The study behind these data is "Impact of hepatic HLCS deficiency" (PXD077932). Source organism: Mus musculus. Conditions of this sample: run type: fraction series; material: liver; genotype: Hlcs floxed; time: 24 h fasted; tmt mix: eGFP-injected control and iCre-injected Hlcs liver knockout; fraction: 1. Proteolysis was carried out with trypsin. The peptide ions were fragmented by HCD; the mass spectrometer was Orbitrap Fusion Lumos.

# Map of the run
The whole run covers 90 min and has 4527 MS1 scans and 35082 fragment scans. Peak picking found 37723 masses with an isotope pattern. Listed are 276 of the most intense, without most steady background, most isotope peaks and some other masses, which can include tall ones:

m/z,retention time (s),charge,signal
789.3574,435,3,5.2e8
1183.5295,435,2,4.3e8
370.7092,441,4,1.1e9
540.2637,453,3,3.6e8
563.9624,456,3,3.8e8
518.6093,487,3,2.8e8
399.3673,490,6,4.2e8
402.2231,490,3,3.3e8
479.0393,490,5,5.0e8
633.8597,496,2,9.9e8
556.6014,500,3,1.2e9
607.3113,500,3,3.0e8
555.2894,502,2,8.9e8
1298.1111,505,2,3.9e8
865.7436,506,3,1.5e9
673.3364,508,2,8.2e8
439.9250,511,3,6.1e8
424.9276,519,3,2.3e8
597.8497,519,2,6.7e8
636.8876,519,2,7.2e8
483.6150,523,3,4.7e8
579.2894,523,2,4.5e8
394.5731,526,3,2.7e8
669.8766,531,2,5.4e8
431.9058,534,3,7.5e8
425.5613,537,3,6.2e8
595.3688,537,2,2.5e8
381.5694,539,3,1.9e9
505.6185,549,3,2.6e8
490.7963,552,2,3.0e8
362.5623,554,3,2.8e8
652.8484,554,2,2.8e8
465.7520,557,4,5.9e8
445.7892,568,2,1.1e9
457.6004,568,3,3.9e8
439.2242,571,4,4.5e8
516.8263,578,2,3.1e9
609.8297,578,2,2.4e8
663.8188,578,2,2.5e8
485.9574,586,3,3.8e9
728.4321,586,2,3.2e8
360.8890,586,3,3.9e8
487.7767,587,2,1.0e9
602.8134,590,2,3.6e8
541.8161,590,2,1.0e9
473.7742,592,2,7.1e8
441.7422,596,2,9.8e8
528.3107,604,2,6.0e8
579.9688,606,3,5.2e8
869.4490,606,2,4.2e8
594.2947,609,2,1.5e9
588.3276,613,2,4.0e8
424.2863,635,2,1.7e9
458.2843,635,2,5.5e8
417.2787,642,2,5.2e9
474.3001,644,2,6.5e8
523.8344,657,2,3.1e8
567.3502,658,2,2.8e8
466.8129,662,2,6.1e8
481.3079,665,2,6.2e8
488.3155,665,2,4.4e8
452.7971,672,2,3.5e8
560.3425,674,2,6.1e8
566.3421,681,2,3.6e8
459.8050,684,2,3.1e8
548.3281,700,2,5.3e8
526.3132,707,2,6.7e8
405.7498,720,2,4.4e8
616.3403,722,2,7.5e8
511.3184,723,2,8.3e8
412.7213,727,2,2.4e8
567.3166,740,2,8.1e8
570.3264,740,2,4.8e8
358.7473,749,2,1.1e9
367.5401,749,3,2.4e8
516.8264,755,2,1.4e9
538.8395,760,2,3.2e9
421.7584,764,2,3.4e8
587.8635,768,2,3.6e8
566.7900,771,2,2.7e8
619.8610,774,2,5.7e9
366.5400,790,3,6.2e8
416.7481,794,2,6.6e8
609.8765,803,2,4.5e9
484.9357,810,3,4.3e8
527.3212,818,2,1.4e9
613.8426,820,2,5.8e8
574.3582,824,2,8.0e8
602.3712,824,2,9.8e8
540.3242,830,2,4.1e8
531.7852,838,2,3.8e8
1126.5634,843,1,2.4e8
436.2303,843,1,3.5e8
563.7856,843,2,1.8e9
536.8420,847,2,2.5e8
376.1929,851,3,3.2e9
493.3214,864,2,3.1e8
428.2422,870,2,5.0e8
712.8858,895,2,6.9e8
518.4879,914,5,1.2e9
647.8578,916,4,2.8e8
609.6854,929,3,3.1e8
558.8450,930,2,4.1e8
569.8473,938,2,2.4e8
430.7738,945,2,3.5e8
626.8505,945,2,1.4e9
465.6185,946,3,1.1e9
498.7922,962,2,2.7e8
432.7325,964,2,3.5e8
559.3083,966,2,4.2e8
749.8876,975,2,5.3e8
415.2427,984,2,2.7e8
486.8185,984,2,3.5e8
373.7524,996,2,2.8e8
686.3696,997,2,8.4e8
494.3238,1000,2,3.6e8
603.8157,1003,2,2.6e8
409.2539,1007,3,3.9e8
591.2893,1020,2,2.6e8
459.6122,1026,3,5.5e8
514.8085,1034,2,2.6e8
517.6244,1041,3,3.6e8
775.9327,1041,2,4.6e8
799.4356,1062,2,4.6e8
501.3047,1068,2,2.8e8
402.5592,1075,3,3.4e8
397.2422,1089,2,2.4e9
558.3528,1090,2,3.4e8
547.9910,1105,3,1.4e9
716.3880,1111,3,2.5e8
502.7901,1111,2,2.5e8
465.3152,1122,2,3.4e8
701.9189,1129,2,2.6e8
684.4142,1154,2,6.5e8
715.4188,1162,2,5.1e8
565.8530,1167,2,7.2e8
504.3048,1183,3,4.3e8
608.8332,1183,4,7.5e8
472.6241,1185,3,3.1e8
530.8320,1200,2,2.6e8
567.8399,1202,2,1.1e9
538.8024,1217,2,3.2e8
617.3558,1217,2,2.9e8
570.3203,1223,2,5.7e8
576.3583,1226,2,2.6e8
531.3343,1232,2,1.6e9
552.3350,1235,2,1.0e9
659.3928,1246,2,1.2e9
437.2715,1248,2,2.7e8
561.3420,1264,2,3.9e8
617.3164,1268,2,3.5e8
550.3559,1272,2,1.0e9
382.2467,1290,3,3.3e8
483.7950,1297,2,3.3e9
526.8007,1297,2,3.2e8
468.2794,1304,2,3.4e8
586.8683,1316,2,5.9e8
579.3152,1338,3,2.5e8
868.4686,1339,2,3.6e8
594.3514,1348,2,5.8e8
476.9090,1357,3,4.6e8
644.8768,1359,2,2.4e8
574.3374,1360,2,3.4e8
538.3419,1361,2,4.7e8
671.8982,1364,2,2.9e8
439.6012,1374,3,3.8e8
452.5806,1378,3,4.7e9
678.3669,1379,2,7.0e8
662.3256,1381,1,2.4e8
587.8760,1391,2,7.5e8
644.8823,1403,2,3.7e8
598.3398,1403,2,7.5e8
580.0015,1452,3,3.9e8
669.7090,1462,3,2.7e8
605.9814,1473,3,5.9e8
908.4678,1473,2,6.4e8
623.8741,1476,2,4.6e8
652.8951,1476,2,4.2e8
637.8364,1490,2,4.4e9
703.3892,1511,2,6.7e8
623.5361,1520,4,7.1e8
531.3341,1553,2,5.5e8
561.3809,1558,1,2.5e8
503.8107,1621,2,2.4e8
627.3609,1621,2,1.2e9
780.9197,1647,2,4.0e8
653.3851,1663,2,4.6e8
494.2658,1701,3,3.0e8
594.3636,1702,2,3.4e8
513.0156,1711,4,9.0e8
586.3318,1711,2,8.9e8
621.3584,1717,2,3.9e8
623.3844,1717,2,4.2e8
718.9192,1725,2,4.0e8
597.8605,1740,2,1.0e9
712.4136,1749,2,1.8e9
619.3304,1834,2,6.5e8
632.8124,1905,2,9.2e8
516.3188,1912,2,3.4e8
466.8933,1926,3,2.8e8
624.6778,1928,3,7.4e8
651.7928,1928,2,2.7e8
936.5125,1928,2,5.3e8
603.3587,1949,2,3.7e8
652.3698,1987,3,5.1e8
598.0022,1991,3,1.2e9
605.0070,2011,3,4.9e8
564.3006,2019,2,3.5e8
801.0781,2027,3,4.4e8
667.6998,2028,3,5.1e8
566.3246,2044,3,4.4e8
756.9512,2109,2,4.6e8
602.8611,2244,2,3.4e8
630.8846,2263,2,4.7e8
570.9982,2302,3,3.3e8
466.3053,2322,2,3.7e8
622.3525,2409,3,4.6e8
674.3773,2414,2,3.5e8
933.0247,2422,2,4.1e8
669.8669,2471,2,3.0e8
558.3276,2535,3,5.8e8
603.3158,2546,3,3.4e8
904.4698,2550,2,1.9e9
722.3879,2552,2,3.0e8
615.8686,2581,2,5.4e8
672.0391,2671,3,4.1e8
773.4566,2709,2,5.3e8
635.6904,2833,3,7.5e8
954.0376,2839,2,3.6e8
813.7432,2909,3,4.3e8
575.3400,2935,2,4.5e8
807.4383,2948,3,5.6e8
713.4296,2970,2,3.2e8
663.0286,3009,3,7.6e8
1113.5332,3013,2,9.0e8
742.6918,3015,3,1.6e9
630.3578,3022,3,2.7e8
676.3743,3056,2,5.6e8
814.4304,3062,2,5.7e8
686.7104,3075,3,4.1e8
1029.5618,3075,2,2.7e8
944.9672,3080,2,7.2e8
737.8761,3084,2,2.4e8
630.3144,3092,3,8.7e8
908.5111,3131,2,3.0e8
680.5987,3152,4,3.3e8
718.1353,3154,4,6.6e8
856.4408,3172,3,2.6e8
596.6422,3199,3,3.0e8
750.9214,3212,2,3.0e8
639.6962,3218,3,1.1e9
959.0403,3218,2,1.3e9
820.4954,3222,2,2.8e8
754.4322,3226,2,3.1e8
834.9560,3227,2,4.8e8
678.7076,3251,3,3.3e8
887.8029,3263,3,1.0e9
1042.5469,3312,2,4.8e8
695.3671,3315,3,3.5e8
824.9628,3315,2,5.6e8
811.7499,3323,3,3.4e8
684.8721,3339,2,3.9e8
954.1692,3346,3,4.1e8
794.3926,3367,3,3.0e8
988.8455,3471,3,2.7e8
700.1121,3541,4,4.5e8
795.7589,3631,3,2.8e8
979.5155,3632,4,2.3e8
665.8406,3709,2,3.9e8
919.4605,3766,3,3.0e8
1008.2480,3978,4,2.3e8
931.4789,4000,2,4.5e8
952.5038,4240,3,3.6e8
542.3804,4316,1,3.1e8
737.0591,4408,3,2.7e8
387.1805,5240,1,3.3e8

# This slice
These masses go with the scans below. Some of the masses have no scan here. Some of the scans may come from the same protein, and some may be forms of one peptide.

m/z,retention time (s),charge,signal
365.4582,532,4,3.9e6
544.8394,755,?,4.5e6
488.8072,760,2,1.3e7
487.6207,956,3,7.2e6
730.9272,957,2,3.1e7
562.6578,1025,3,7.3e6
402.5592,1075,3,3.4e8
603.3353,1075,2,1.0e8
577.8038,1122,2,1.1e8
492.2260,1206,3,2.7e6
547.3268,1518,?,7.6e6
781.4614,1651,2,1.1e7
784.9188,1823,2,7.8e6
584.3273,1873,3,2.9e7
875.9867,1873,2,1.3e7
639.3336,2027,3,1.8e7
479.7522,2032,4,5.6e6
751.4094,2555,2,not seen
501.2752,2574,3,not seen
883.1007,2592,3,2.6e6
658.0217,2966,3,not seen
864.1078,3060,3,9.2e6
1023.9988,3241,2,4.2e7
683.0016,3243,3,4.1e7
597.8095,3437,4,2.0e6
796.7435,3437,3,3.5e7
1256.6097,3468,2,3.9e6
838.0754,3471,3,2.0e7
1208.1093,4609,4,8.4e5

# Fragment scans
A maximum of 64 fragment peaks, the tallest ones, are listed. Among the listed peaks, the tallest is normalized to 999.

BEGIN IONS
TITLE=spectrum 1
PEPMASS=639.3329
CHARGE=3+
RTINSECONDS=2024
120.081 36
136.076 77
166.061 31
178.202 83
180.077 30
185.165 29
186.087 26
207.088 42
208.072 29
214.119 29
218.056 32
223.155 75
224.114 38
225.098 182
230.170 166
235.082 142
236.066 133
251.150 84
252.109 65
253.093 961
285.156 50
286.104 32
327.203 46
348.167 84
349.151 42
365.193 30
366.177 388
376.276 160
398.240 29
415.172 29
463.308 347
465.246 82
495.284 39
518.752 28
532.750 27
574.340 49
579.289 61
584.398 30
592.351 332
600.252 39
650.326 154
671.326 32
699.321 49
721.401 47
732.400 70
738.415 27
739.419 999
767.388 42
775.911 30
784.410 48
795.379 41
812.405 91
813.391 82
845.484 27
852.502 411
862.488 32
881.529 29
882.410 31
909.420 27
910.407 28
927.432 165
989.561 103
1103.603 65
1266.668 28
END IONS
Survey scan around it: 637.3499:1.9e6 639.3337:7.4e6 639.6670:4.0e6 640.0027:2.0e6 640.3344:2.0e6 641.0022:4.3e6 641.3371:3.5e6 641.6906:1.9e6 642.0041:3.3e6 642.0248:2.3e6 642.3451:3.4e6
Peptide: DHLVNAYNHLFESK[TMT6plex] (0.99)
Source protein: Peptidyl-prolyl cis-trans isomerase FKBP3 (Fkbp3, Q62446)
Fragment annotation: 120.081: imm. F, 136.076: imm. Y, 186.087: int NA, 214.119: int VN, 223.155: y2-H2O^2+, 224.114: int NH-CO, 225.098: a2, 230.170: intact tag, 235.082: b2-H2O, 251.150: int HL, 252.109: int NH, 253.093: b2, 285.156: int VNA, 327.203: int LVN, 348.167: b3-H2O, 349.151: int NAY, 365.193: int NHL, 366.177: b3, 376.276: y1, 398.240: int LVNA, 415.172: int YNH, 463.308: y2, 465.246: b4, 495.284: y6^2+, 532.750: b9^2+, 574.340: y3-H2O, 579.289: b5, 592.351: y3, 650.326: b6, 739.419: y4, 775.911: y11^2+, 795.379: b7-H2O, 813.391: b7, 852.502: y5, 909.420: b8-H2O, 910.407: b8-NH3, 927.432: b8, 989.561: y6, 1103.603: y7, 1266.668: y8

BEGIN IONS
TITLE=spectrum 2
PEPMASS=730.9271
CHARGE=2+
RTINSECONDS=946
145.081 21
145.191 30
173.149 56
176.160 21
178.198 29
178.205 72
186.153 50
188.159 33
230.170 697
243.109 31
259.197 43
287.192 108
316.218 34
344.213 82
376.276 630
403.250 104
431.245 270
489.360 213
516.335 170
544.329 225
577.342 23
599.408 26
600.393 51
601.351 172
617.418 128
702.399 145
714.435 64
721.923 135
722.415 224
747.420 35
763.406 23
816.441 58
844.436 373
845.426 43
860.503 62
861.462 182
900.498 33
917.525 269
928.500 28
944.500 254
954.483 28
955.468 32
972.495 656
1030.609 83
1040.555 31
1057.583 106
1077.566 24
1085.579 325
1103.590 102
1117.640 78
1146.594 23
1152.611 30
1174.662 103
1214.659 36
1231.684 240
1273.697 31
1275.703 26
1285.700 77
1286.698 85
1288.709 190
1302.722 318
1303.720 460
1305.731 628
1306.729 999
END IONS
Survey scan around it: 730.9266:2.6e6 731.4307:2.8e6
Peptide: [TMT6plex]-GGSLGENQIK[TMT6plex] (0.99)
Source protein: Caldesmon 1 (Cald1, E9QA16)
Fragment annotation: 230.170: intact tag, 243.109: int NQ, 259.197: a1, 287.192: b1, 316.218: a2, 344.213: b2, 376.276: y1, 403.250: a3, 431.245: b3, 489.360: y2, 516.335: a4, 544.329: b4, 599.408: y3-H2O, 600.393: y3-NH3, 601.351: b5, 617.418: y3, 714.435: y4-NH3, 721.923: parent-H2O^2+, 722.415: parent-NH3^2+, 816.441: a7, 844.436: b7, 860.503: y5, 900.498: y6-NH3, 917.525: y6, 944.500: a8, 954.483: b8-H2O, 955.468: b8-NH3, 972.495: b8, 1030.609: y7, 1057.583: a9, 1085.579: b9, 1117.640: y8, 1174.662: y9

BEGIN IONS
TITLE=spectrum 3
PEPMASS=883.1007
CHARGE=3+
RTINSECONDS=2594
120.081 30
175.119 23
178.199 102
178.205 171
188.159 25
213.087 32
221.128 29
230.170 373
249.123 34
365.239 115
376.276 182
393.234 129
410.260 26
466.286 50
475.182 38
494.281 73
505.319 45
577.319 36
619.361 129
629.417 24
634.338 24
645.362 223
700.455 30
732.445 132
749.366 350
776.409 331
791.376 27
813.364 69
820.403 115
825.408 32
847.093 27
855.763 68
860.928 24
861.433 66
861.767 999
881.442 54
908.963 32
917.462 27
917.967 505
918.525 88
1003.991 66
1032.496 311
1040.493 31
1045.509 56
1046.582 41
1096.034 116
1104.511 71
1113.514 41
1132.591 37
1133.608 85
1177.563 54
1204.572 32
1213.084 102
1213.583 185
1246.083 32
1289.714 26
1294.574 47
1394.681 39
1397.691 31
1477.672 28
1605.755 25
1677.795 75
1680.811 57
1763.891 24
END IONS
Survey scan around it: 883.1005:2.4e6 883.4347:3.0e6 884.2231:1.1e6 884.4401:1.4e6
Peptide: [TMT6plex]-YTM[Oxidation]GDAPDFDRSQWLNEK[TMT6plex] (0.99)
Source protein: Glutathione S-transferase Mu 1 (Gstm1, P10649)
Fragment annotation: 120.081: imm. F, 230.170: intact tag, 365.239: a1, 376.276: y1, 393.234: b1, 466.286: a2, 475.182: int PDFD, 494.281: b2, 505.319: y2, 577.319: b3-CH4SO, 619.361: y3, 634.338: b4-CH4SO, 645.362: y8^2+, 732.445: y4, 749.366: b5-CH4SO, 776.409: y10^2+, 813.364: b5, 820.403: b6-CH4SO, 825.408: y11-NH3^2+, 861.767: parent-CH4SO^3+, 908.963: y13-H2O^2+, 917.462: b7-CH4SO, 917.967: y13^2+, 918.525: y5, 1003.991: y15^2+, 1046.582: y6, 1133.608: y7, 1289.714: y8, 1294.574: b10-CH4SO, 1763.891: y12

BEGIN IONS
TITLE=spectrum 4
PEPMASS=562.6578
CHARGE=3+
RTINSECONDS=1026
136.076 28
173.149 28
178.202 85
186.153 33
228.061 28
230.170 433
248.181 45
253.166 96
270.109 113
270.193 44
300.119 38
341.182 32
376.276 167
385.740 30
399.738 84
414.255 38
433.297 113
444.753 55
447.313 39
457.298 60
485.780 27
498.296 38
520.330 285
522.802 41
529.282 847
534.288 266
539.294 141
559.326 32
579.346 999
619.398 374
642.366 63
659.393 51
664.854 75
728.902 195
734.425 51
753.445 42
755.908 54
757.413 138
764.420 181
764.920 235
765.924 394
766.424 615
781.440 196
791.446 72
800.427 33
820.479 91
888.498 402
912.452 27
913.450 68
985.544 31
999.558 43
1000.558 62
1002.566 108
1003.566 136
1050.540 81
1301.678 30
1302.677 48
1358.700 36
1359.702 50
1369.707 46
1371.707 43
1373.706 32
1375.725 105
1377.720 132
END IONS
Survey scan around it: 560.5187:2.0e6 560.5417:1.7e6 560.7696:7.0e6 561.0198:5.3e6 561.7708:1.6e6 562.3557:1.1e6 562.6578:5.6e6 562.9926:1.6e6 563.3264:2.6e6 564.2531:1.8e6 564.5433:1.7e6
Peptide: [TMT6plex]-PSDLRPGDVSGK[TMT6plex] (0.99)
Source protein: Caldesmon 1 (Cald1, E9QA16)
Fragment annotation: 230.170: intact tag, 270.109: int PGD, 270.193: int LR, 376.276: y1, 399.738: b5^2+, 414.255: b2, 433.297: y2, 444.753: y7^2+, 520.330: y3, 522.802: y8^2+, 529.282: b3, 534.288: b8^2+, 579.346: y9^2+, 619.398: y4, 642.366: b4, 734.425: y5, 781.440: b5-NH3, 791.446: y6, 888.498: y7, 1050.540: b8-NH3

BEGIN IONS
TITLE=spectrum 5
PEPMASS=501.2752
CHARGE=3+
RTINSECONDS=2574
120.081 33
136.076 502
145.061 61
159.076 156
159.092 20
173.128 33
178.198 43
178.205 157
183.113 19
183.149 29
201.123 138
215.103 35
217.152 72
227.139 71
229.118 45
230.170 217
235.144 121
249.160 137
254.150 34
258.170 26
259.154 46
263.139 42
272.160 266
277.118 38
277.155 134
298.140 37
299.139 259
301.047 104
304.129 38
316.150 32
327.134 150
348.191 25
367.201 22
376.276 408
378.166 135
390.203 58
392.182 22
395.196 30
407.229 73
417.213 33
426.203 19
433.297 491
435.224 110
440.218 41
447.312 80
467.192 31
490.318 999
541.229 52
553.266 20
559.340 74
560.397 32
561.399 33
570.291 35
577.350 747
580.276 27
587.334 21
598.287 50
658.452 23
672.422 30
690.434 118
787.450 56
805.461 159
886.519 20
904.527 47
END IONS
Peptide: SALYYVDLSGGK[TMT6plex] (0.99)
Source protein: Acylamino-acid-releasing enzyme (Apeh, Q8R146)
Fragment annotation: 136.076: imm. Y, 145.061: int SG, 159.076: b2, 173.128: int LS-CO, 183.113: int LS-H2O, 201.123: int LS, 215.103: int VD, 217.152: y2^2+, 229.118: int DL, 230.170: intact tag, 235.144: int YV-CO, 249.160: int LY-CO, 254.150: b3-H2O, 263.139: int YV, 272.160: b3, 277.155: int LY, 298.140: int DLS-H2O, 299.139: int YY-CO, 316.150: int DLS, 327.134: int YY, 348.191: int ALY, 376.276: y1, 378.166: int YVD, 407.229: a4, 417.213: b4-H2O, 426.203: int YYV, 433.297: y2, 435.224: b4, 440.218: int LYY, 490.318: y3, 541.229: int YYVD, 559.340: y4-H2O, 570.291: a5, 577.350: y4, 580.276: b5-H2O, 598.287: b5, 672.422: y5-H2O, 690.434: y5, 787.450: y6-H2O, 805.461: y6, 886.519: y7-H2O, 904.527: y7

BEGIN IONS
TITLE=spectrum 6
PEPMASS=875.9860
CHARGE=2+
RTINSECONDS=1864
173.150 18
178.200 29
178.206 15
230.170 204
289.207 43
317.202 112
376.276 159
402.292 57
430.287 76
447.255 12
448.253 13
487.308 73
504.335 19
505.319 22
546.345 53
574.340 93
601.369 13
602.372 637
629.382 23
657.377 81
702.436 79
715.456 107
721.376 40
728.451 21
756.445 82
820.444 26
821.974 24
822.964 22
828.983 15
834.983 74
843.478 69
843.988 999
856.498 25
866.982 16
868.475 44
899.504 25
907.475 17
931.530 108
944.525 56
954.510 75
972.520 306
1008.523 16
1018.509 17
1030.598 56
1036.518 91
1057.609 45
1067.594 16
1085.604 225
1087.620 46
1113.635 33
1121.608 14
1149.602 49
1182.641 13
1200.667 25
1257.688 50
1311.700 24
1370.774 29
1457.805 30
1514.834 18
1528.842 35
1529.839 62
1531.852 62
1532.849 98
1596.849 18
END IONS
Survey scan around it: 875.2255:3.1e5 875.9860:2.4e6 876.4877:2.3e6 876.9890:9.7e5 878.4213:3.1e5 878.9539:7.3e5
Peptide: [TMT6plex]-SLGSM[Oxidation]VSEIPEK[TMT6plex] (0.99)
Source protein: UDP-glucuronosyltransferase 1A1 (Ugt1a1, Q63886) (or a close relative)
Fragment annotation: 230.170: intact tag, 289.207: a1, 317.202: b1, 376.276: y1, 402.292: a2, 430.287: b2, 487.308: b3, 505.319: y2, 546.345: a4, 574.340: b4, 602.372: y3, 657.377: b5-CH4SO, 715.456: y4, 721.376: b5, 756.445: b6-CH4SO, 820.444: b6, 843.478: b7-CH4SO, 843.988: parent-CH4SO^2+, 866.982: parent-H2O^2+, 907.475: b7, 931.530: y6, 972.520: b8-CH4SO, 1008.523: a8, 1018.509: b8-H2O, 1030.598: y7, 1036.518: b8, 1085.604: b9-CH4SO, 1113.635: y8-CH4SO, 1121.608: a9, 1149.602: b9, 1200.667: y9-CH4SO, 1257.688: y10-CH4SO, 1311.700: b11-CH4SO, 1370.774: y11-CH4SO

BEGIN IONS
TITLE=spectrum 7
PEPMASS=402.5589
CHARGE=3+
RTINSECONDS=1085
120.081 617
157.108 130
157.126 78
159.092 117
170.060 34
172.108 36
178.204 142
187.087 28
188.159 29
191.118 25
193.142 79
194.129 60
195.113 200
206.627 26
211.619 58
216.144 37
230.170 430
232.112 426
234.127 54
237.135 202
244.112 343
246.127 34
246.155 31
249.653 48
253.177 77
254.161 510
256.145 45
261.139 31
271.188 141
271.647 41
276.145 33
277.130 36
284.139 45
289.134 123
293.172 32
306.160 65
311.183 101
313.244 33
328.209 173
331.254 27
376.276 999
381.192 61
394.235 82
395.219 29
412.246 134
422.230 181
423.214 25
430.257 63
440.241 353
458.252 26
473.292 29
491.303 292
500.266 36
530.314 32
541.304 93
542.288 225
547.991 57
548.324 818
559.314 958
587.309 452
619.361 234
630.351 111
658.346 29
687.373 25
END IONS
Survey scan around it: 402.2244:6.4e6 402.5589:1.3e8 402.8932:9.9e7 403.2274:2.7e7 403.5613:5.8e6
Peptide: RPWFAGDK[TMT6plex] (0.99)
Source protein: Glutathione S-transferase Mu 1 (Gstm1, P10649) (or a close relative)
Fragment annotation: 120.081: imm. F, 159.092: imm. W, 211.619: b3-H2O^2+, 230.170: intact tag, 237.135: b2-NH3, 246.155: y2^2+, 254.161: b2, 256.145: int PW-CO, 284.139: int PW, 376.276: y1, 412.246: a3, 422.230: b3-H2O, 423.214: b3-NH3, 440.241: b3, 473.292: y2-H2O, 491.303: y2, 530.314: y3-H2O, 548.324: y3, 559.314: a4, 587.309: b4, 619.361: y4, 630.351: a5, 658.346: b5

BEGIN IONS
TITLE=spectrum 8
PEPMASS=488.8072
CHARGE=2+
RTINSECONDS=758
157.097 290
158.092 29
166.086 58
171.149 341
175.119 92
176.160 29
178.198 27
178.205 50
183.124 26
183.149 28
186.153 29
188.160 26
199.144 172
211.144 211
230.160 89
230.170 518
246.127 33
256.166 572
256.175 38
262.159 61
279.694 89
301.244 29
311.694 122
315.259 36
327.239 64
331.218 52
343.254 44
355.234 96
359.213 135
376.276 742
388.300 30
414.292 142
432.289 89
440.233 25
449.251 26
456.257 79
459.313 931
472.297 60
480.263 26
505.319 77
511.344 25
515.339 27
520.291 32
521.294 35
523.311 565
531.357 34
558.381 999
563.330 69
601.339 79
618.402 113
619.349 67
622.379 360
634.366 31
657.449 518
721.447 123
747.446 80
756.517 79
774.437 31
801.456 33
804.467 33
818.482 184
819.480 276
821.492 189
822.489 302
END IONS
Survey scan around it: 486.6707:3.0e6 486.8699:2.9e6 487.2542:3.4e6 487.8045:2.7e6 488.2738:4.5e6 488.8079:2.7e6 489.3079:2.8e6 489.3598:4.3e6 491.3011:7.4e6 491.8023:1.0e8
Peptide: GVVVVM[Oxidation]K[TMT6plex] (0.99)
Source protein: Large ribosomal subunit protein eL28 (Rpl28, P41105)
Fragment annotation: 157.097: b2, 230.170: intact tag, 256.166: b3, 327.239: a4, 355.234: b4, 376.276: y1, 459.313: y2-CH4SO, 523.311: y2, 558.381: y3-CH4SO, 601.339: b6, 622.379: y3, 657.449: y4-CH4SO, 721.447: y4, 756.517: y5-CH4SO

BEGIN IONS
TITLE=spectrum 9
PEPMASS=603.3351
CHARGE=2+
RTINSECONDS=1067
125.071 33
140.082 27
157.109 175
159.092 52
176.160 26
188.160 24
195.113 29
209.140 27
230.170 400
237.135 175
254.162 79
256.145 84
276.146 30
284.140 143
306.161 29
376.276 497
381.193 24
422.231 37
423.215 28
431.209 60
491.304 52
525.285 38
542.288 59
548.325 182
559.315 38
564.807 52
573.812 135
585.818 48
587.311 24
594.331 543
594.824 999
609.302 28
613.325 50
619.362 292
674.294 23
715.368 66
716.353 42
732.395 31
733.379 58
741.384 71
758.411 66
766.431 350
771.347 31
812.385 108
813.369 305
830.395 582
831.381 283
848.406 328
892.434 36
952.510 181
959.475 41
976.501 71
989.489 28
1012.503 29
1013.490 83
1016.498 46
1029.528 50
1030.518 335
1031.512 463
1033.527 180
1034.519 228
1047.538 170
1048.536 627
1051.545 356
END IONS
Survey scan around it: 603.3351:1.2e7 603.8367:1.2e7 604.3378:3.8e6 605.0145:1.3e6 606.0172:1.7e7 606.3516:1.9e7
The same neutral mass as scan 7, at another charge and at about the same time. Shared peaks include scan 7's b2, b4, y1, y2, y3 and y4.
Peptide: RPWFAGDK[TMT6plex] (0.99)
Source protein: Glutathione S-transferase Mu 1 (Gstm1, P10649) (or a close relative)
Fragment annotation: 159.092: imm. W, 230.170: intact tag, 237.135: b2-NH3, 254.162: b2, 256.145: int PW-CO, 284.140: int PW, 376.276: y1, 422.231: b3-H2O, 423.215: b3-NH3, 431.209: int PWF, 491.304: y2, 525.285: y7^2+, 548.325: y3, 559.315: a4, 587.311: b4, 594.331: parent-H2O^2+, 594.824: parent-NH3^2+, 619.362: y4, 674.294: int PWFAGD, 715.368: b6, 766.431: y5, 812.385: b7-H2O, 813.369: b7-NH3, 830.395: b7, 952.510: y6

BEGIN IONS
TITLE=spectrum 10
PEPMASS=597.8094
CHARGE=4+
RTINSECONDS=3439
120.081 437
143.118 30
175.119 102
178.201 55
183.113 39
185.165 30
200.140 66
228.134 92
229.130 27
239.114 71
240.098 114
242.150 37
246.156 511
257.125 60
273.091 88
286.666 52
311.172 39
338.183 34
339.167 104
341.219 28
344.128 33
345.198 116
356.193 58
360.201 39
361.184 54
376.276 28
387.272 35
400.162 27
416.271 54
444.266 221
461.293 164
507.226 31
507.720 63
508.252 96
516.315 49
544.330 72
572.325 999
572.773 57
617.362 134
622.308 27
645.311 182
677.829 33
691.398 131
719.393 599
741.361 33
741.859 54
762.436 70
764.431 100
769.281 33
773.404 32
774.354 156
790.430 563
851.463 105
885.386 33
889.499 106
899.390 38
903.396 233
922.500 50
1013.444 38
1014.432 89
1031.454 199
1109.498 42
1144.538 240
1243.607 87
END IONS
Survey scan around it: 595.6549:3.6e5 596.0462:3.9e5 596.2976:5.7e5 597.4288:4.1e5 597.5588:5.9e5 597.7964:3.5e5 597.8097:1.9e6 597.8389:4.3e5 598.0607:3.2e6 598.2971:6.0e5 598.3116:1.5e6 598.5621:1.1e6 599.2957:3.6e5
Peptide: [TMT6plex]-DVQFAVQQVLQEEHFDAR (0.99)
Source protein: Acylamino-acid-releasing enzyme (Apeh, Q8R146)
Fragment annotation: 120.081: imm. F, 175.119: y1, 200.140: int VQ-CO, 228.134: int VQ, 229.130: y2-NH3, 242.150: int LQ, 246.156: y2, 257.125: int QQ, 341.219: int QVL, 345.198: b1, 356.193: int VQQ, 361.184: y3, 400.162: int HFD, 416.271: a2, 444.266: b2, 507.226: y8-H2O^2+, 507.720: y8-NH3^2+, 508.252: y4, 544.330: a3, 572.325: b3, 572.773: y9^2+, 622.308: y10^2+, 645.311: y5, 677.829: y11-NH3^2+, 691.398: a4, 719.393: b4, 741.361: y12-H2O^2+, 741.859: y12-NH3^2+, 762.436: a5, 773.404: b5-NH3, 774.354: y6, 790.430: b5, 885.386: y7-H2O, 889.499: b6, 903.396: y7, 1013.444: y8-H2O, 1014.432: y8-NH3, 1031.454: y8, 1144.538: y9, 1243.607: y10

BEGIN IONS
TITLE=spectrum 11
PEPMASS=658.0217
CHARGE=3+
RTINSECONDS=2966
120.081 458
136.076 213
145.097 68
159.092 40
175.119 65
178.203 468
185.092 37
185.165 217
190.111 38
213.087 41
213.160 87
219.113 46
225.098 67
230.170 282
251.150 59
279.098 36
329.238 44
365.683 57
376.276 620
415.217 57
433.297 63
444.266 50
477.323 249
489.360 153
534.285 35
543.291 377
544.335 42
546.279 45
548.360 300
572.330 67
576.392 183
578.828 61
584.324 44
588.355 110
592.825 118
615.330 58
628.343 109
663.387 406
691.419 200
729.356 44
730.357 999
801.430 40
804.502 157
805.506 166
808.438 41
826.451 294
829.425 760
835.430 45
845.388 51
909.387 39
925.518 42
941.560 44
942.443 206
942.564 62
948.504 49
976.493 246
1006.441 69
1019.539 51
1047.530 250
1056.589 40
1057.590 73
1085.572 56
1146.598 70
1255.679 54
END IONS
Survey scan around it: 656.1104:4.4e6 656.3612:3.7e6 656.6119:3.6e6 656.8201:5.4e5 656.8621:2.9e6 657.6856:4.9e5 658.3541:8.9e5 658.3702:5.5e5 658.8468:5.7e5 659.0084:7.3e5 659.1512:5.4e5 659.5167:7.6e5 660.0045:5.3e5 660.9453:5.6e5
Peptide: [TMT6plex]-VDGNDVFAVYN[Deamidated]ATK[TMT6plex] (0.99)
Source protein: 2-oxoisovalerate dehydrogenase subunit alpha, mitochondrial (Bckdha, P50136)
Fragment annotation: 120.081: imm. F, 136.076: imm. Y, 219.113: int FA, 230.170: intact tag, 279.098: int YN[Deamidated], 329.238: b1, 376.276: y1, 444.266: b2, 477.323: y2, 548.360: y3, 615.330: b4, 663.387: y4, 730.357: b5, 801.430: a6, 808.438: y5-H2O, 826.451: y5, 829.425: b6, 925.518: y6, 948.504: a7, 976.493: b7, 1019.539: a8, 1047.530: b8, 1146.598: b9

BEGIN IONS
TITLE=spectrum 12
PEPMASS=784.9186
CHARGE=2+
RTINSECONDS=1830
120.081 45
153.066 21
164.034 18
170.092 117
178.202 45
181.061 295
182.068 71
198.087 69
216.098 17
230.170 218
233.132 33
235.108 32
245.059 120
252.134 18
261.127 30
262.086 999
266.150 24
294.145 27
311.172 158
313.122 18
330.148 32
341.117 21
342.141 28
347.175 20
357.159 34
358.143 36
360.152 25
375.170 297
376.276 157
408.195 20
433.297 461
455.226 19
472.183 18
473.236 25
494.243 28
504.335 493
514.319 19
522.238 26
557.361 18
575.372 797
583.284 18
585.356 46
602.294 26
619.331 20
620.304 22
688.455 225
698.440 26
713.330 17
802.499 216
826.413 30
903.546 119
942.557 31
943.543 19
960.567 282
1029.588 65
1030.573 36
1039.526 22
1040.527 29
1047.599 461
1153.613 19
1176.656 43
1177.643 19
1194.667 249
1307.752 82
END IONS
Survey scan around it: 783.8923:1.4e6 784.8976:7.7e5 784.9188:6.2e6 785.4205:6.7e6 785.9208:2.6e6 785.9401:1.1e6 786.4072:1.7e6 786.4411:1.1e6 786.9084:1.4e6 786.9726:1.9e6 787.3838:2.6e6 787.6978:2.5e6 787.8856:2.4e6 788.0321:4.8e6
Peptide: NM[Oxidation]LFSGTNIAAGK[TMT6plex] (0.99)
Source protein: Sarcoplasmic/endoplasmic reticulum calcium ATPase 2 (Atp2a2, O55143) (or a close relative)
Fragment annotation: 120.081: imm. F, 198.087: b2-CH4SO, 216.098: int TN, 230.170: intact tag, 233.132: int M[Oxidation]L-CO, 235.108: int FS, 245.059: b2-NH3, 261.127: int M[Oxidation]L, 262.086: b2, 311.172: b3-CH4SO, 347.175: a3, 357.159: b3-H2O, 358.143: b3-NH3, 360.152: int SGTN, 375.170: b3, 376.276: y1, 408.195: int M[Oxidation]LF, 433.297: y2, 494.243: a4, 504.335: y3, 522.238: b4, 557.361: y4-H2O, 575.372: y4, 602.294: b6-CH4SO, 688.455: y5, 802.499: y6, 903.546: y7, 942.557: y8-H2O, 943.543: y8-NH3, 960.567: y8, 1029.588: y9-H2O, 1030.573: y9-NH3, 1047.599: y9, 1176.656: y10-H2O, 1177.643: y10-NH3, 1194.667: y10, 1307.752: y11

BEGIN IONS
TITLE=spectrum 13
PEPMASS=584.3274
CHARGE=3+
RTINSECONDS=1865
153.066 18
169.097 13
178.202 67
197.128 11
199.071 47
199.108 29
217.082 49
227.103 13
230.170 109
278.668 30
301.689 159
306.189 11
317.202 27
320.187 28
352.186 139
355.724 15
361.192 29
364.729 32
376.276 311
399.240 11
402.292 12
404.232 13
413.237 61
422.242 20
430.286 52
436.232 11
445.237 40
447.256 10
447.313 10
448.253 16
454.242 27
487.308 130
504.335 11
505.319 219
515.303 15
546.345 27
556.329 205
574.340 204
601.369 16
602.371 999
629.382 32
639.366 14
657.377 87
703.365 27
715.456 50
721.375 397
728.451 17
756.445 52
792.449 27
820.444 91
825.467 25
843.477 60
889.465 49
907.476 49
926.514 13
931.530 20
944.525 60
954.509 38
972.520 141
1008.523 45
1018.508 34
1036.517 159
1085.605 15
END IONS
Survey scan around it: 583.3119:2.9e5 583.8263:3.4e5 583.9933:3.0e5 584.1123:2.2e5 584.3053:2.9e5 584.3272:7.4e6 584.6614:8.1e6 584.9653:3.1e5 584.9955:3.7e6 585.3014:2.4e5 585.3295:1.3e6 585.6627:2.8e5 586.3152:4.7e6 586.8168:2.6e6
Same neutral mass as scan 6, in a different charge state and at about the same time. The peaks in common include that scan's b6, b7, b8, y1, y2, y3, y4 and y6.
Peptide: [TMT6plex]-SLGSM[Oxidation]VSEIPEK[TMT6plex] (0.99)
Source protein: UDP-glucuronosyltransferase 1A1 (Ugt1a1, Q63886) (or a close relative)
Fragment annotation: 199.071: int SE-H2O, 199.108: int PE-CO, 217.082: int SE, 227.103: int PE, 230.170: intact tag, 301.689: y3^2+, 317.202: b1, 376.276: y1, 402.292: a2, 430.286: b2, 487.308: b3, 505.319: y2, 546.345: a4, 556.329: b4-H2O, 574.340: b4, 602.371: y3, 657.377: b5-CH4SO, 703.365: b5-H2O, 715.456: y4, 721.375: b5, 756.445: b6-CH4SO, 792.449: a6, 820.444: b6, 843.477: b7-CH4SO, 889.465: b7-H2O, 907.476: b7, 931.530: y6, 972.520: b8-CH4SO, 1008.523: a8, 1018.508: b8-H2O, 1036.517: b8, 1085.605: b9-CH4SO

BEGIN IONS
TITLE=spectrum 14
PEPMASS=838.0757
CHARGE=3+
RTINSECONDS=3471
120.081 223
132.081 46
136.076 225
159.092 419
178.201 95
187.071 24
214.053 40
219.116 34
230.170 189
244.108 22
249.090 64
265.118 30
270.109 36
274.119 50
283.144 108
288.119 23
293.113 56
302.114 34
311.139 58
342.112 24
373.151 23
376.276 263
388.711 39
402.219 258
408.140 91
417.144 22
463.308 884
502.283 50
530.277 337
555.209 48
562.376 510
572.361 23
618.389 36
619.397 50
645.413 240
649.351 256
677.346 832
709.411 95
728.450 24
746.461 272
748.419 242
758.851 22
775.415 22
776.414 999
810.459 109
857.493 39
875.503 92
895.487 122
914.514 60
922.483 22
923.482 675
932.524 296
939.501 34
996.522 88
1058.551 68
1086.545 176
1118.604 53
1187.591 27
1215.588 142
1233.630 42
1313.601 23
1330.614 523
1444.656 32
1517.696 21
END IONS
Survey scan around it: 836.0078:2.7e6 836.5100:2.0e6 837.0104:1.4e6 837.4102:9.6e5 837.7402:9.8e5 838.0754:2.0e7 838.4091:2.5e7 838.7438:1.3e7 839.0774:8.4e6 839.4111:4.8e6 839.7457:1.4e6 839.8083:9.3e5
Peptide: [TMT6plex]-GDQFVFYEDWGETM[Oxidation]VSK[TMT6plex] (0.99)
Source protein: Acylamino-acid-releasing enzyme (Apeh, Q8R146)
Fragment annotation: 120.081: imm. F, 136.076: imm. Y, 159.092: imm. W, 187.071: int GE, 230.170: intact tag, 244.108: int WG, 249.090: int TM[Oxidation], 265.118: int YE-CO, 270.109: int GET-H2O, 274.119: int DW-CO, 283.144: int FY-CO, 288.119: int GET, 293.113: int YE, 302.114: int DW, 311.139: int FY, 373.151: int WGE, 376.276: y1, 402.219: b2, 408.140: int YED, 463.308: y2, 502.283: a3, 530.277: b3, 555.209: int FYED, 562.376: y3, 645.413: y4-CH4SO, 649.351: a4, 677.346: b4, 709.411: y4, 746.461: y5-CH4SO, 748.419: a5, 776.414: b5, 810.459: y5, 875.503: y6-CH4SO, 895.487: a6, 922.483: y6-NH3, 923.482: b6, 932.524: y7-CH4SO, 939.501: y6, 996.522: y7, 1058.551: a7, 1086.545: b7, 1118.604: y8-CH4SO, 1187.591: a8, 1215.588: b8, 1233.630: y9-CH4SO, 1330.614: b9

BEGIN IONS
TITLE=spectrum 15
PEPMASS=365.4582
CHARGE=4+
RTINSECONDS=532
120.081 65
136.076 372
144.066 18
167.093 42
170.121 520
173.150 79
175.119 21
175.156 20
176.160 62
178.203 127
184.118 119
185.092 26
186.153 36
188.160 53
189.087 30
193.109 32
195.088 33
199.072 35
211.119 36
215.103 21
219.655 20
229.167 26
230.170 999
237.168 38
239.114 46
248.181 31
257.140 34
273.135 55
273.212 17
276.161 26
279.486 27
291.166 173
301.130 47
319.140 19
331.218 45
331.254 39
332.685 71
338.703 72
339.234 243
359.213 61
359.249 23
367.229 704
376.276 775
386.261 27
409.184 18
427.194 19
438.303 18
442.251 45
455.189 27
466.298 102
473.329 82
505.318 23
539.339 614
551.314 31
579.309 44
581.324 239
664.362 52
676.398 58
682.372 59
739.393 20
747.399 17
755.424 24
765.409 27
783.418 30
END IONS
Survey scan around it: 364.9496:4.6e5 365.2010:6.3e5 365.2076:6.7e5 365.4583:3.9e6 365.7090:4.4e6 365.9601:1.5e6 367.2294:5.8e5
Peptide: [TMT6plex]-HVDTTHYK[TMT6plex] (0.99)
Source protein: Aldehyde oxidase 1 (Aox1, O54754)
Fragment annotation: 136.076: imm. Y, 184.118: b1^2+, 211.119: int TH-CO, 215.103: int VD, 230.170: intact tag, 239.114: int TH, 273.135: int HY-CO, 291.166: b3^2+, 301.130: int HY, 332.685: b4-H2O^2+, 338.703: y3^2+, 339.234: a1, 359.249: y1-NH3, 367.229: b1, 376.276: y1, 438.303: a2, 455.189: int DTTH, 466.298: b2, 539.339: y2, 581.324: b3, 664.362: b4-H2O, 676.398: y3, 682.372: b4, 755.424: a5, 765.409: b5-H2O, 783.418: b5

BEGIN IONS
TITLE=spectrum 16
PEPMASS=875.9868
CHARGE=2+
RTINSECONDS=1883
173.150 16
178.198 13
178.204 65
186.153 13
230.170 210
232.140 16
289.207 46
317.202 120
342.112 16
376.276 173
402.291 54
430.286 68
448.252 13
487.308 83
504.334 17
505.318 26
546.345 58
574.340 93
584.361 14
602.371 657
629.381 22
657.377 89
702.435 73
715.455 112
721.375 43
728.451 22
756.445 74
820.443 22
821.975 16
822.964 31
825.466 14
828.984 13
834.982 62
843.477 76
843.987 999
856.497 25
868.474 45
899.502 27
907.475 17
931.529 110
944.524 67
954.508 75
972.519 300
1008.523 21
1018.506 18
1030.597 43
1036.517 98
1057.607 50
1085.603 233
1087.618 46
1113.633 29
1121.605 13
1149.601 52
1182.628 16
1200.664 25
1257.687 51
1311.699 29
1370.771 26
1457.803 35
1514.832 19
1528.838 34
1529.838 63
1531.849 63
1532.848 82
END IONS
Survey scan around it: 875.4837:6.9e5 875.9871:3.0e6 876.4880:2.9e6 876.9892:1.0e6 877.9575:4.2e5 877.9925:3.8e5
Same neutral mass as scan 13, at another charge and at about the same time. Shared peaks include scan 13's b6, b7, b8, y1, y2, y3, y4 and y6.
Peptide: [TMT6plex]-SLGSM[Oxidation]VSEIPEK[TMT6plex] (0.99)
Source protein: UDP-glucuronosyltransferase 1A1 (Ugt1a1, Q63886) (or a close relative)
Fragment annotation: 230.170: intact tag, 289.207: a1, 317.202: b1, 376.276: y1, 402.291: a2, 430.286: b2, 487.308: b3, 505.318: y2, 546.345: a4, 574.340: b4, 584.361: y3-H2O, 602.371: y3, 657.377: b5-CH4SO, 715.455: y4, 721.375: b5, 756.445: b6-CH4SO, 820.443: b6, 843.477: b7-CH4SO, 843.987: parent-CH4SO^2+, 907.475: b7, 931.529: y6, 972.519: b8-CH4SO, 1008.523: a8, 1018.506: b8-H2O, 1030.597: y7, 1036.517: b8, 1085.603: b9-CH4SO, 1113.633: y8-CH4SO, 1121.605: a9, 1149.601: b9, 1200.664: y9-CH4SO, 1257.687: y10-CH4SO, 1311.699: b11-CH4SO, 1370.771: y11-CH4SO

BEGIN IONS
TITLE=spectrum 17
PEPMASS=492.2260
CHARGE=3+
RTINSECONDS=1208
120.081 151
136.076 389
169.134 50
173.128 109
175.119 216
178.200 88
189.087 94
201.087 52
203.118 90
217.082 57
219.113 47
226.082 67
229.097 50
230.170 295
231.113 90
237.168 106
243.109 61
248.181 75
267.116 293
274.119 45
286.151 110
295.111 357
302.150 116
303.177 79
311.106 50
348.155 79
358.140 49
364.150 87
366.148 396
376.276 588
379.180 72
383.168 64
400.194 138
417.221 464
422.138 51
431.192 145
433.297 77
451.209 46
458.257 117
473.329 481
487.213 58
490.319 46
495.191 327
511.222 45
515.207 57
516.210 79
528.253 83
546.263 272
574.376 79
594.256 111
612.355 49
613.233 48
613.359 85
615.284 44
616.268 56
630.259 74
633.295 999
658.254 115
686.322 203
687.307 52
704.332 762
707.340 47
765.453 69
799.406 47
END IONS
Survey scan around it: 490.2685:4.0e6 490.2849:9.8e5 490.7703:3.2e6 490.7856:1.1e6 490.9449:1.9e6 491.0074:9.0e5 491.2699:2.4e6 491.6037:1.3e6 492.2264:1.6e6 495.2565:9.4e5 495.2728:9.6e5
Peptide: M[Oxidation]FAEYLASENQR (0.99)
Source protein: Coatomer subunit epsilon (Cope, O89079)
Fragment annotation: 120.081: imm. F, 136.076: imm. Y, 175.119: y1, 189.087: int SE-CO, 201.087: int AE, 217.082: int SE, 219.113: int FA, 231.113: b2-CH4SO, 243.109: int NQ, 267.116: a2, 286.151: y2-NH3, 295.111: b2, 302.150: b3-CH4SO, 303.177: y2, 348.155: int FAE, 364.150: int AEY, 366.148: b3, 400.194: y3-NH3, 417.221: y3, 431.192: b4-CH4SO, 495.191: b4, 511.222: int FAEY, 528.253: y4-H2O, 546.263: y4, 594.256: b5-CH4SO, 615.284: y5-H2O, 616.268: y5-NH3, 630.259: a5, 633.295: y5, 658.254: b5, 686.322: y6-H2O, 687.307: y6-NH3, 704.332: y6, 707.340: b6-CH4SO, 799.406: y7-H2O

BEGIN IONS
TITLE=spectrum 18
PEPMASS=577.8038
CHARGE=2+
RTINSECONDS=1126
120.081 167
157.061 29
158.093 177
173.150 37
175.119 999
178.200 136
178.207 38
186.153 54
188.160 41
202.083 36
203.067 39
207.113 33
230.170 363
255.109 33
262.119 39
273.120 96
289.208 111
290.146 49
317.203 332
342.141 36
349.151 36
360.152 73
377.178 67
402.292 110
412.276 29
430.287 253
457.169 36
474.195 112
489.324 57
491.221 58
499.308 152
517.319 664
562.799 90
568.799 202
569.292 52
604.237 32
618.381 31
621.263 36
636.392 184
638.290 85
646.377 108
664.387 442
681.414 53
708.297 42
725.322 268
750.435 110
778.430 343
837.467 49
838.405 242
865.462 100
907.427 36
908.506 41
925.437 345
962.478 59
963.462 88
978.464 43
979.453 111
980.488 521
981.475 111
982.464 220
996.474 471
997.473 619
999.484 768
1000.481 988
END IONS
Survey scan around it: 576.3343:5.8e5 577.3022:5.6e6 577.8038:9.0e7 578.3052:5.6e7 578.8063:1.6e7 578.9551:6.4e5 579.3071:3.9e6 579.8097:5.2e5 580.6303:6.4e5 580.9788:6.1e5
Peptide: [TMT6plex]-SLSFNSDR (0.99)
Source protein: UDP-glucuronosyltransferase 1A1 (Ugt1a1, Q63886)
Fragment annotation: 120.081: imm. F, 158.093: y1-NH3, 175.119: y1, 202.083: int NS, 203.067: int SD, 230.170: intact tag, 262.119: int FN, 273.120: y2-NH3, 289.208: a1, 290.146: y2, 317.203: b1, 349.151: int SFN, 360.152: y3-NH3, 377.178: y3, 402.292: a2, 412.276: b2-H2O, 430.287: b2, 474.195: y4-NH3, 489.324: a3, 491.221: y4, 499.308: b3-H2O, 517.319: b3, 568.799: parent-H2O^2+, 569.292: parent-NH3^2+, 621.263: y5-NH3, 636.392: a4, 638.290: y5, 646.377: b4-H2O, 664.387: b4, 708.297: y6-NH3, 725.322: y6, 750.435: a5, 778.430: b5, 837.467: a6, 838.405: y7, 865.462: b6, 962.478: b7-H2O, 963.462: b7-NH3, 980.488: b7

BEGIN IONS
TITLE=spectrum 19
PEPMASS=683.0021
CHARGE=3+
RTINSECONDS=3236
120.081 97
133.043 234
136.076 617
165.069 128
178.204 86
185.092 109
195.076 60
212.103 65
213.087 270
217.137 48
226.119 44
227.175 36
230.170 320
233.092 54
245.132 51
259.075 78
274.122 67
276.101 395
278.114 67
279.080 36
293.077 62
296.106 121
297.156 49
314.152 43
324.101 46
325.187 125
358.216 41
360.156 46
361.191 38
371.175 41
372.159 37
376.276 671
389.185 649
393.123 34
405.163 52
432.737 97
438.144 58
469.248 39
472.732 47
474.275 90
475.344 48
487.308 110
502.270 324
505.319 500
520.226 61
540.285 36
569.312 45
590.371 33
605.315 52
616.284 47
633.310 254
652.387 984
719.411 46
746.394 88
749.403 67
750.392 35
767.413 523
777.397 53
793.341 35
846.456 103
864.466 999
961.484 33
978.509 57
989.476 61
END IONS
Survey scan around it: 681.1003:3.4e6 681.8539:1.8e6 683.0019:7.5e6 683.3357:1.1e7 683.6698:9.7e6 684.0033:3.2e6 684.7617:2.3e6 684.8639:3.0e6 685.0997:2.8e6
Peptide: M[Oxidation]QLIMLC[Carbamidomethyl]YNPDFEK[TMT6plex] (0.99)
Source protein: Glutathione S-transferase Mu 1 (Gstm1, P10649)
Fragment annotation: 120.081: imm. F, 133.043: imm. C(cam), 136.076: imm. Y, 185.092: int PD-CO, 212.103: b2-CH4SO, 213.087: int PD, 217.137: int IM-CO, 227.175: int LI, 230.170: intact tag, 245.132: int IM, 259.075: b2-NH3, 274.122: int LC[Carbamidomethyl], 276.101: b2, 278.114: int YN, 296.106: int C[Carbamidomethyl]Y-CO, 324.101: int C[Carbamidomethyl]Y, 325.187: b3-CH4SO, 358.216: int LIM, 360.156: int PDF, 361.191: a3, 371.175: b3-H2O, 372.159: b3-NH3, 376.276: y1, 389.185: b3, 405.163: int MLC[Carbamidomethyl], 432.737: y5^2+, 438.144: int C[Carbamidomethyl]YN, 474.275: a4, 487.308: y2-H2O, 502.270: b4, 505.319: y2, 569.312: b5-CH4SO, 605.315: a5, 616.284: b5-NH3, 633.310: b5, 652.387: y3, 746.394: b6, 749.403: y4-H2O, 750.392: y4-NH3, 767.413: y4, 846.456: y5-H2O, 864.466: y5, 961.484: y6-NH3, 978.509: y6

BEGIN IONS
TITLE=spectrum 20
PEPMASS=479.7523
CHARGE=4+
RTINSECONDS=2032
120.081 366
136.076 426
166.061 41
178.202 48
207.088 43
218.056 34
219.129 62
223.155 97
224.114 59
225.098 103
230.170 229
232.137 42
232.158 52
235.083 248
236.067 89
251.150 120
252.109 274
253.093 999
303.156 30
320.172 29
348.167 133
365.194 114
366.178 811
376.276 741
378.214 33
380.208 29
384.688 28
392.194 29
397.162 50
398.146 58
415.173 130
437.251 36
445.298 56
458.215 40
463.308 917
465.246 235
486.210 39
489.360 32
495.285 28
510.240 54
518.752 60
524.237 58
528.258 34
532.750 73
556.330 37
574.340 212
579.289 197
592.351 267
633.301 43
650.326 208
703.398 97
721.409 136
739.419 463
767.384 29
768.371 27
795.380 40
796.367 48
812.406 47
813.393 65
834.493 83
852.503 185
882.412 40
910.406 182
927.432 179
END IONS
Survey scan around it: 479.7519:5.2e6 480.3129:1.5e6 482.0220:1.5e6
The same neutral mass as scan 1, in a different charge state and at about the same time. The peaks in common include scan 1's b8, b9^2+, y1, y2, y3, y4, y5 and y6^2+.
Peptide: DHLVNAYNHLFESK[TMT6plex] (0.99)
Source protein: Peptidyl-prolyl cis-trans isomerase FKBP3 (Fkbp3, Q62446)
Fragment annotation: 120.081: imm. F, 136.076: imm. Y, 223.155: y2-H2O^2+, 224.114: int NH-CO, 225.098: a2, 230.170: intact tag, 232.158: y2^2+, 235.083: b2-H2O, 251.150: int HL, 252.109: int NH, 253.093: b2, 348.167: b3-H2O, 365.194: int NHL, 366.178: b3, 376.276: y1, 415.173: int YNH, 437.251: a4, 445.298: y2-H2O, 463.308: y2, 465.246: b4, 486.210: int AYNH, 495.285: y6^2+, 524.237: b9-NH3^2+, 528.258: int YNHL, 532.750: b9^2+, 574.340: y3-H2O, 579.289: b5, 592.351: y3, 633.301: b6-NH3, 650.326: b6, 721.409: y4-H2O, 739.419: y4, 795.380: b7-H2O, 796.367: b7-NH3, 813.393: b7, 834.493: y5-H2O, 852.503: y5, 910.406: b8-NH3, 927.432: b8

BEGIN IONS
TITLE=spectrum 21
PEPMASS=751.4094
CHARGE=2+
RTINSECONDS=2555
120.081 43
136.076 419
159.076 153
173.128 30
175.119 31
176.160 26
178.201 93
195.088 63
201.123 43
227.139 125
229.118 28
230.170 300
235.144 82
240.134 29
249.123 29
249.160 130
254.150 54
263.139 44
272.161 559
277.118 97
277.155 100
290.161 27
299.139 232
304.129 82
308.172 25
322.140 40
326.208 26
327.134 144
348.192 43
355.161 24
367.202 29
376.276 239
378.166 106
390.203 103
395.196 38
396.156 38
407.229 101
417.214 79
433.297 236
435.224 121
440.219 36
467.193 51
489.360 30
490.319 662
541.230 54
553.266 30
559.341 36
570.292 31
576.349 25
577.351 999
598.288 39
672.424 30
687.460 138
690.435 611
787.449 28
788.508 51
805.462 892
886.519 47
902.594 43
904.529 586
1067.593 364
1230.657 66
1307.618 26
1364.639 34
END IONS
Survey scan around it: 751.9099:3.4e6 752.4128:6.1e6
Same neutral mass as scan 5, in a different charge state and at about the same time. Shared peaks include scan 5's b5, y1, y2, y3, y4, y5, y6 and y7.
Peptide: SALYYVDLSGGK[TMT6plex] (0.99)
Source protein: Acylamino-acid-releasing enzyme (Apeh, Q8R146)
Fragment annotation: 136.076: imm. Y, 159.076: b2, 173.128: int LS-CO, 201.123: int LS, 229.118: int DL, 230.170: intact tag, 235.144: int YV-CO, 249.160: int LY-CO, 254.150: b3-H2O, 263.139: int YV, 272.161: b3, 277.155: int LY, 299.139: int YY-CO, 327.134: int YY, 348.192: int ALY, 376.276: y1, 378.166: int YVD, 407.229: a4, 417.214: b4-H2O, 433.297: y2, 435.224: b4, 440.219: int LYY, 490.319: y3, 541.230: int YYVD, 559.341: y4-H2O, 570.292: a5, 577.351: y4, 598.288: b5, 672.424: y5-H2O, 690.435: y5, 787.449: y6-H2O, 805.462: y6, 886.519: y7-H2O, 904.529: y7, 1067.593: y8, 1230.657: y9

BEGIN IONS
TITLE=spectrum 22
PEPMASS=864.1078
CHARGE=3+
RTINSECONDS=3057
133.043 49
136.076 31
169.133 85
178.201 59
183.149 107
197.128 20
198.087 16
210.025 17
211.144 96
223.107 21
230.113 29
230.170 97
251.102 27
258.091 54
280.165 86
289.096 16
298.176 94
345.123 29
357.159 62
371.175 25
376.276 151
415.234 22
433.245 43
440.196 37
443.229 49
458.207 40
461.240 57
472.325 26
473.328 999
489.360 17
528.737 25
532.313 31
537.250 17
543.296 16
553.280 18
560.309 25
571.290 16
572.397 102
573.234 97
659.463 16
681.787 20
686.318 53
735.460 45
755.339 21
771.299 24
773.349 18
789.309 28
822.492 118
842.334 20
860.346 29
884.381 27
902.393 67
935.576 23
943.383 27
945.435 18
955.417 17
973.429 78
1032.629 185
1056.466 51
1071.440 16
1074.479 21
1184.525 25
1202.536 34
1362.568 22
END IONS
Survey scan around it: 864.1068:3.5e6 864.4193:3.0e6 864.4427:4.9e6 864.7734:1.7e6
Peptide: LPC[Carbamidomethyl]SLDSEATQC[Carbamidomethyl]PVPLSYVPK[TMT6plex] (0.99)
Source protein: UDP-glucuronosyltransferase 1A1 (Ugt1a1, Q63886)
Fragment annotation: 133.043: imm. C(cam), 136.076: imm. Y, 169.133: int PV-CO, 183.149: a2, 197.128: int PV, 211.144: b2, 223.107: int SY-CO, 230.113: int TQ, 230.170: intact tag, 251.102: int SY, 258.091: int PC[Carbamidomethyl], 280.165: int PLS-H2O, 289.096: int QC[Carbamidomethyl], 298.176: int PLS, 345.123: int PC[Carbamidomethyl]S, 357.159: int C[Carbamidomethyl]PV, 371.175: b3, 376.276: y1, 440.196: b4-H2O, 458.207: b4, 461.240: int PLSY, 473.328: y2, 543.296: a5, 553.280: b5-H2O, 560.309: int PLSYV, 571.290: b5, 572.397: y3, 573.234: int PC[Carbamidomethyl]SLD, 686.318: b6, 735.460: y4, 755.339: b7-H2O, 773.349: b7, 822.492: y5, 884.381: b8-H2O, 902.393: b8, 935.576: y6, 945.435: a9, 955.417: b9-H2O, 973.429: b9, 1032.629: y7, 1056.466: b10-H2O, 1074.479: b10, 1184.525: b11-H2O, 1202.536: b11, 1362.568: b12

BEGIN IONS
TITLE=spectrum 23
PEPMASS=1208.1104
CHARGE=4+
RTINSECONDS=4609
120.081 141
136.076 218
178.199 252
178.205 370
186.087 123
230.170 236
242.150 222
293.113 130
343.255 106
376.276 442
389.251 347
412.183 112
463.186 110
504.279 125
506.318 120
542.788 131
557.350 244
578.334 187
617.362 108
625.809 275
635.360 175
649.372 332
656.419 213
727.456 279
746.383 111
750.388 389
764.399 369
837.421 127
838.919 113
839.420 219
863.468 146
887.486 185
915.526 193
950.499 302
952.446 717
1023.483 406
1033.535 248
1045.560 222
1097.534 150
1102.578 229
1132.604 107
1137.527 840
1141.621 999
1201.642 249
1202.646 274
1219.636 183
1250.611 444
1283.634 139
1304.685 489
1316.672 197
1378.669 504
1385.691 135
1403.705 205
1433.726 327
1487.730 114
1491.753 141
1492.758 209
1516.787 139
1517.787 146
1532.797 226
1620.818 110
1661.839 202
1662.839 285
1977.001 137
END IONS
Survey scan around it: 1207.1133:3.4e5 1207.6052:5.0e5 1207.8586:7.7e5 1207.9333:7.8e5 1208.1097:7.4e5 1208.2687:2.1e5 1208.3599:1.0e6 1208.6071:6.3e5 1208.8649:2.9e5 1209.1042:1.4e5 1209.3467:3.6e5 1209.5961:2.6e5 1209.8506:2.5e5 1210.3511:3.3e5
Peptide: [TMT6plex]-IYEDSDANLQLQGFYEEVANPLLTNVEVEYPENAILDLTR with an M+2 precursor (0.95)
Source protein: Inter-alpha-trypsin inhibitor heavy chain H3 (Itih3, Q61704)
Fragment annotation: 120.081: imm. F, 136.076: imm. Y, 186.087: int AN, 230.170: intact tag, 242.150: int LQ, 293.113: int YE, 343.255: b1, 389.251: y3, 412.183: int PENA, 504.279: y4, 506.318: b2, 617.362: y5, 635.360: b3, 750.388: b4, 837.421: b5, 915.526: y8, 952.446: b6, 1023.483: b7, 1137.527: b8, 1141.621: y10, 1250.611: b9, 1304.685: y11, 1378.669: b10, 1433.726: y12, 1491.753: b11, 1492.758: b11 isotope, 1532.797: y13, 1661.839: y14, 1662.839: y14 isotope

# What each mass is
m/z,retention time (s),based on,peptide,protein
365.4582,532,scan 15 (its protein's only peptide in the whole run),[TMT6plex]-HVDTTHYK[TMT6plex],Aox1 (rests on one peptide)
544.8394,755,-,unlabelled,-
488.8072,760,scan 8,GVVVVM[Oxidation]K[TMT6plex],Rpl28
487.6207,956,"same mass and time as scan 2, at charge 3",[TMT6plex]-GGSLGENQIK[TMT6plex],Cald1
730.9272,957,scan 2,[TMT6plex]-GGSLGENQIK[TMT6plex],Cald1
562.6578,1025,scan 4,[TMT6plex]-PSDLRPGDVSGK[TMT6plex],Cald1
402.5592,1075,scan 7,RPWFAGDK[TMT6plex],Gstm1 (or a close relative)
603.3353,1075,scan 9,RPWFAGDK[TMT6plex],Gstm1 (or a close relative)
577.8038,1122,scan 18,[TMT6plex]-SLSFNSDR,Ugt1a1
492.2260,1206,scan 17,M[Oxidation]FAEYLASENQR,Cope
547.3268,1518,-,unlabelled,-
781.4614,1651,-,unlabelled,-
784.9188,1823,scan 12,NM[Oxidation]LFSGTNIAAGK[TMT6plex],Atp2a2 (or a close relative)
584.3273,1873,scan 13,[TMT6plex]-SLGSM[Oxidation]VSEIPEK[TMT6plex],Ugt1a1 (or a close relative)
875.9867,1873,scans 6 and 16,[TMT6plex]-SLGSM[Oxidation]VSEIPEK[TMT6plex],Ugt1a1 (or a close relative)
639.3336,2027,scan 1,DHLVNAYNHLFESK[TMT6plex],Fkbp3
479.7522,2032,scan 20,DHLVNAYNHLFESK[TMT6plex],Fkbp3
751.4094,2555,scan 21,SALYYVDLSGGK[TMT6plex],Apeh
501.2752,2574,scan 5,SALYYVDLSGGK[TMT6plex],Apeh
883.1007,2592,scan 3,[TMT6plex]-YTM[Oxidation]GDAPDFDRSQWLNEK[TMT6plex],Gstm1
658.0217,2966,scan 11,[TMT6plex]-VDGNDVFAVYN[Deamidated]ATK[TMT6plex],Bckdha
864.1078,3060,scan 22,LPC[Carbamidomethyl]SLDSEATQC[Carbamidomethyl]PVPLSYVPK[TMT6plex],Ugt1a1
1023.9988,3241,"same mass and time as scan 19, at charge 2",M[Oxidation]QLIMLC[Carbamidomethyl]YNPDFEK[TMT6plex],Gstm1
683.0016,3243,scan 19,M[Oxidation]QLIMLC[Carbamidomethyl]YNPDFEK[TMT6plex],Gstm1
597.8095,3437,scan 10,[TMT6plex]-DVQFAVQQVLQEEHFDAR,Apeh
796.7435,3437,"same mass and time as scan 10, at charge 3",[TMT6plex]-DVQFAVQQVLQEEHFDAR,Apeh
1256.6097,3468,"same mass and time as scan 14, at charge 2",[TMT6plex]-GDQFVFYEDWGETM[Oxidation]VSK[TMT6plex],Apeh
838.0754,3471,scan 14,[TMT6plex]-GDQFVFYEDWGETM[Oxidation]VSK[TMT6plex],Apeh
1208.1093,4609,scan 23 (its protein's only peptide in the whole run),[TMT6plex]-IYEDSDANLQLQGFYEEVANPLLTNVEVEYPENAILDLTR with an M+2 precursor,Itih3 (rests on one peptide)

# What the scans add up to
- Scans 2 and 4: 2 peptides of Caldesmon 1 (Cald1, E9QA16). These scans cover residues 198-207 and 507-518 of its 536 residues.
- Scans 3, 7, 9 and 19: 3 peptides of Glutathione S-transferase Mu 1 (Gstm1, P10649). These scans cover residues 33-50, 109-122 and 145-152 of its 218 residues. 1 of the peptides could also come from a close relative.
- Scans 5, 10, 14 and 21: 3 peptides of Acylamino-acid-releasing enzyme (Apeh, Q8R146). These scans cover residues 203-219, 280-291 and 562-579 of its 732 residues.
- Scans 6, 13, 16, 18 and 22: 3 peptides of UDP-glucuronosyltransferase 1A1 (Ugt1a1, Q63886). These scans cover residues 177-205 and 308-319 of its 535 residues. 1 of the peptides could also come from a close relative.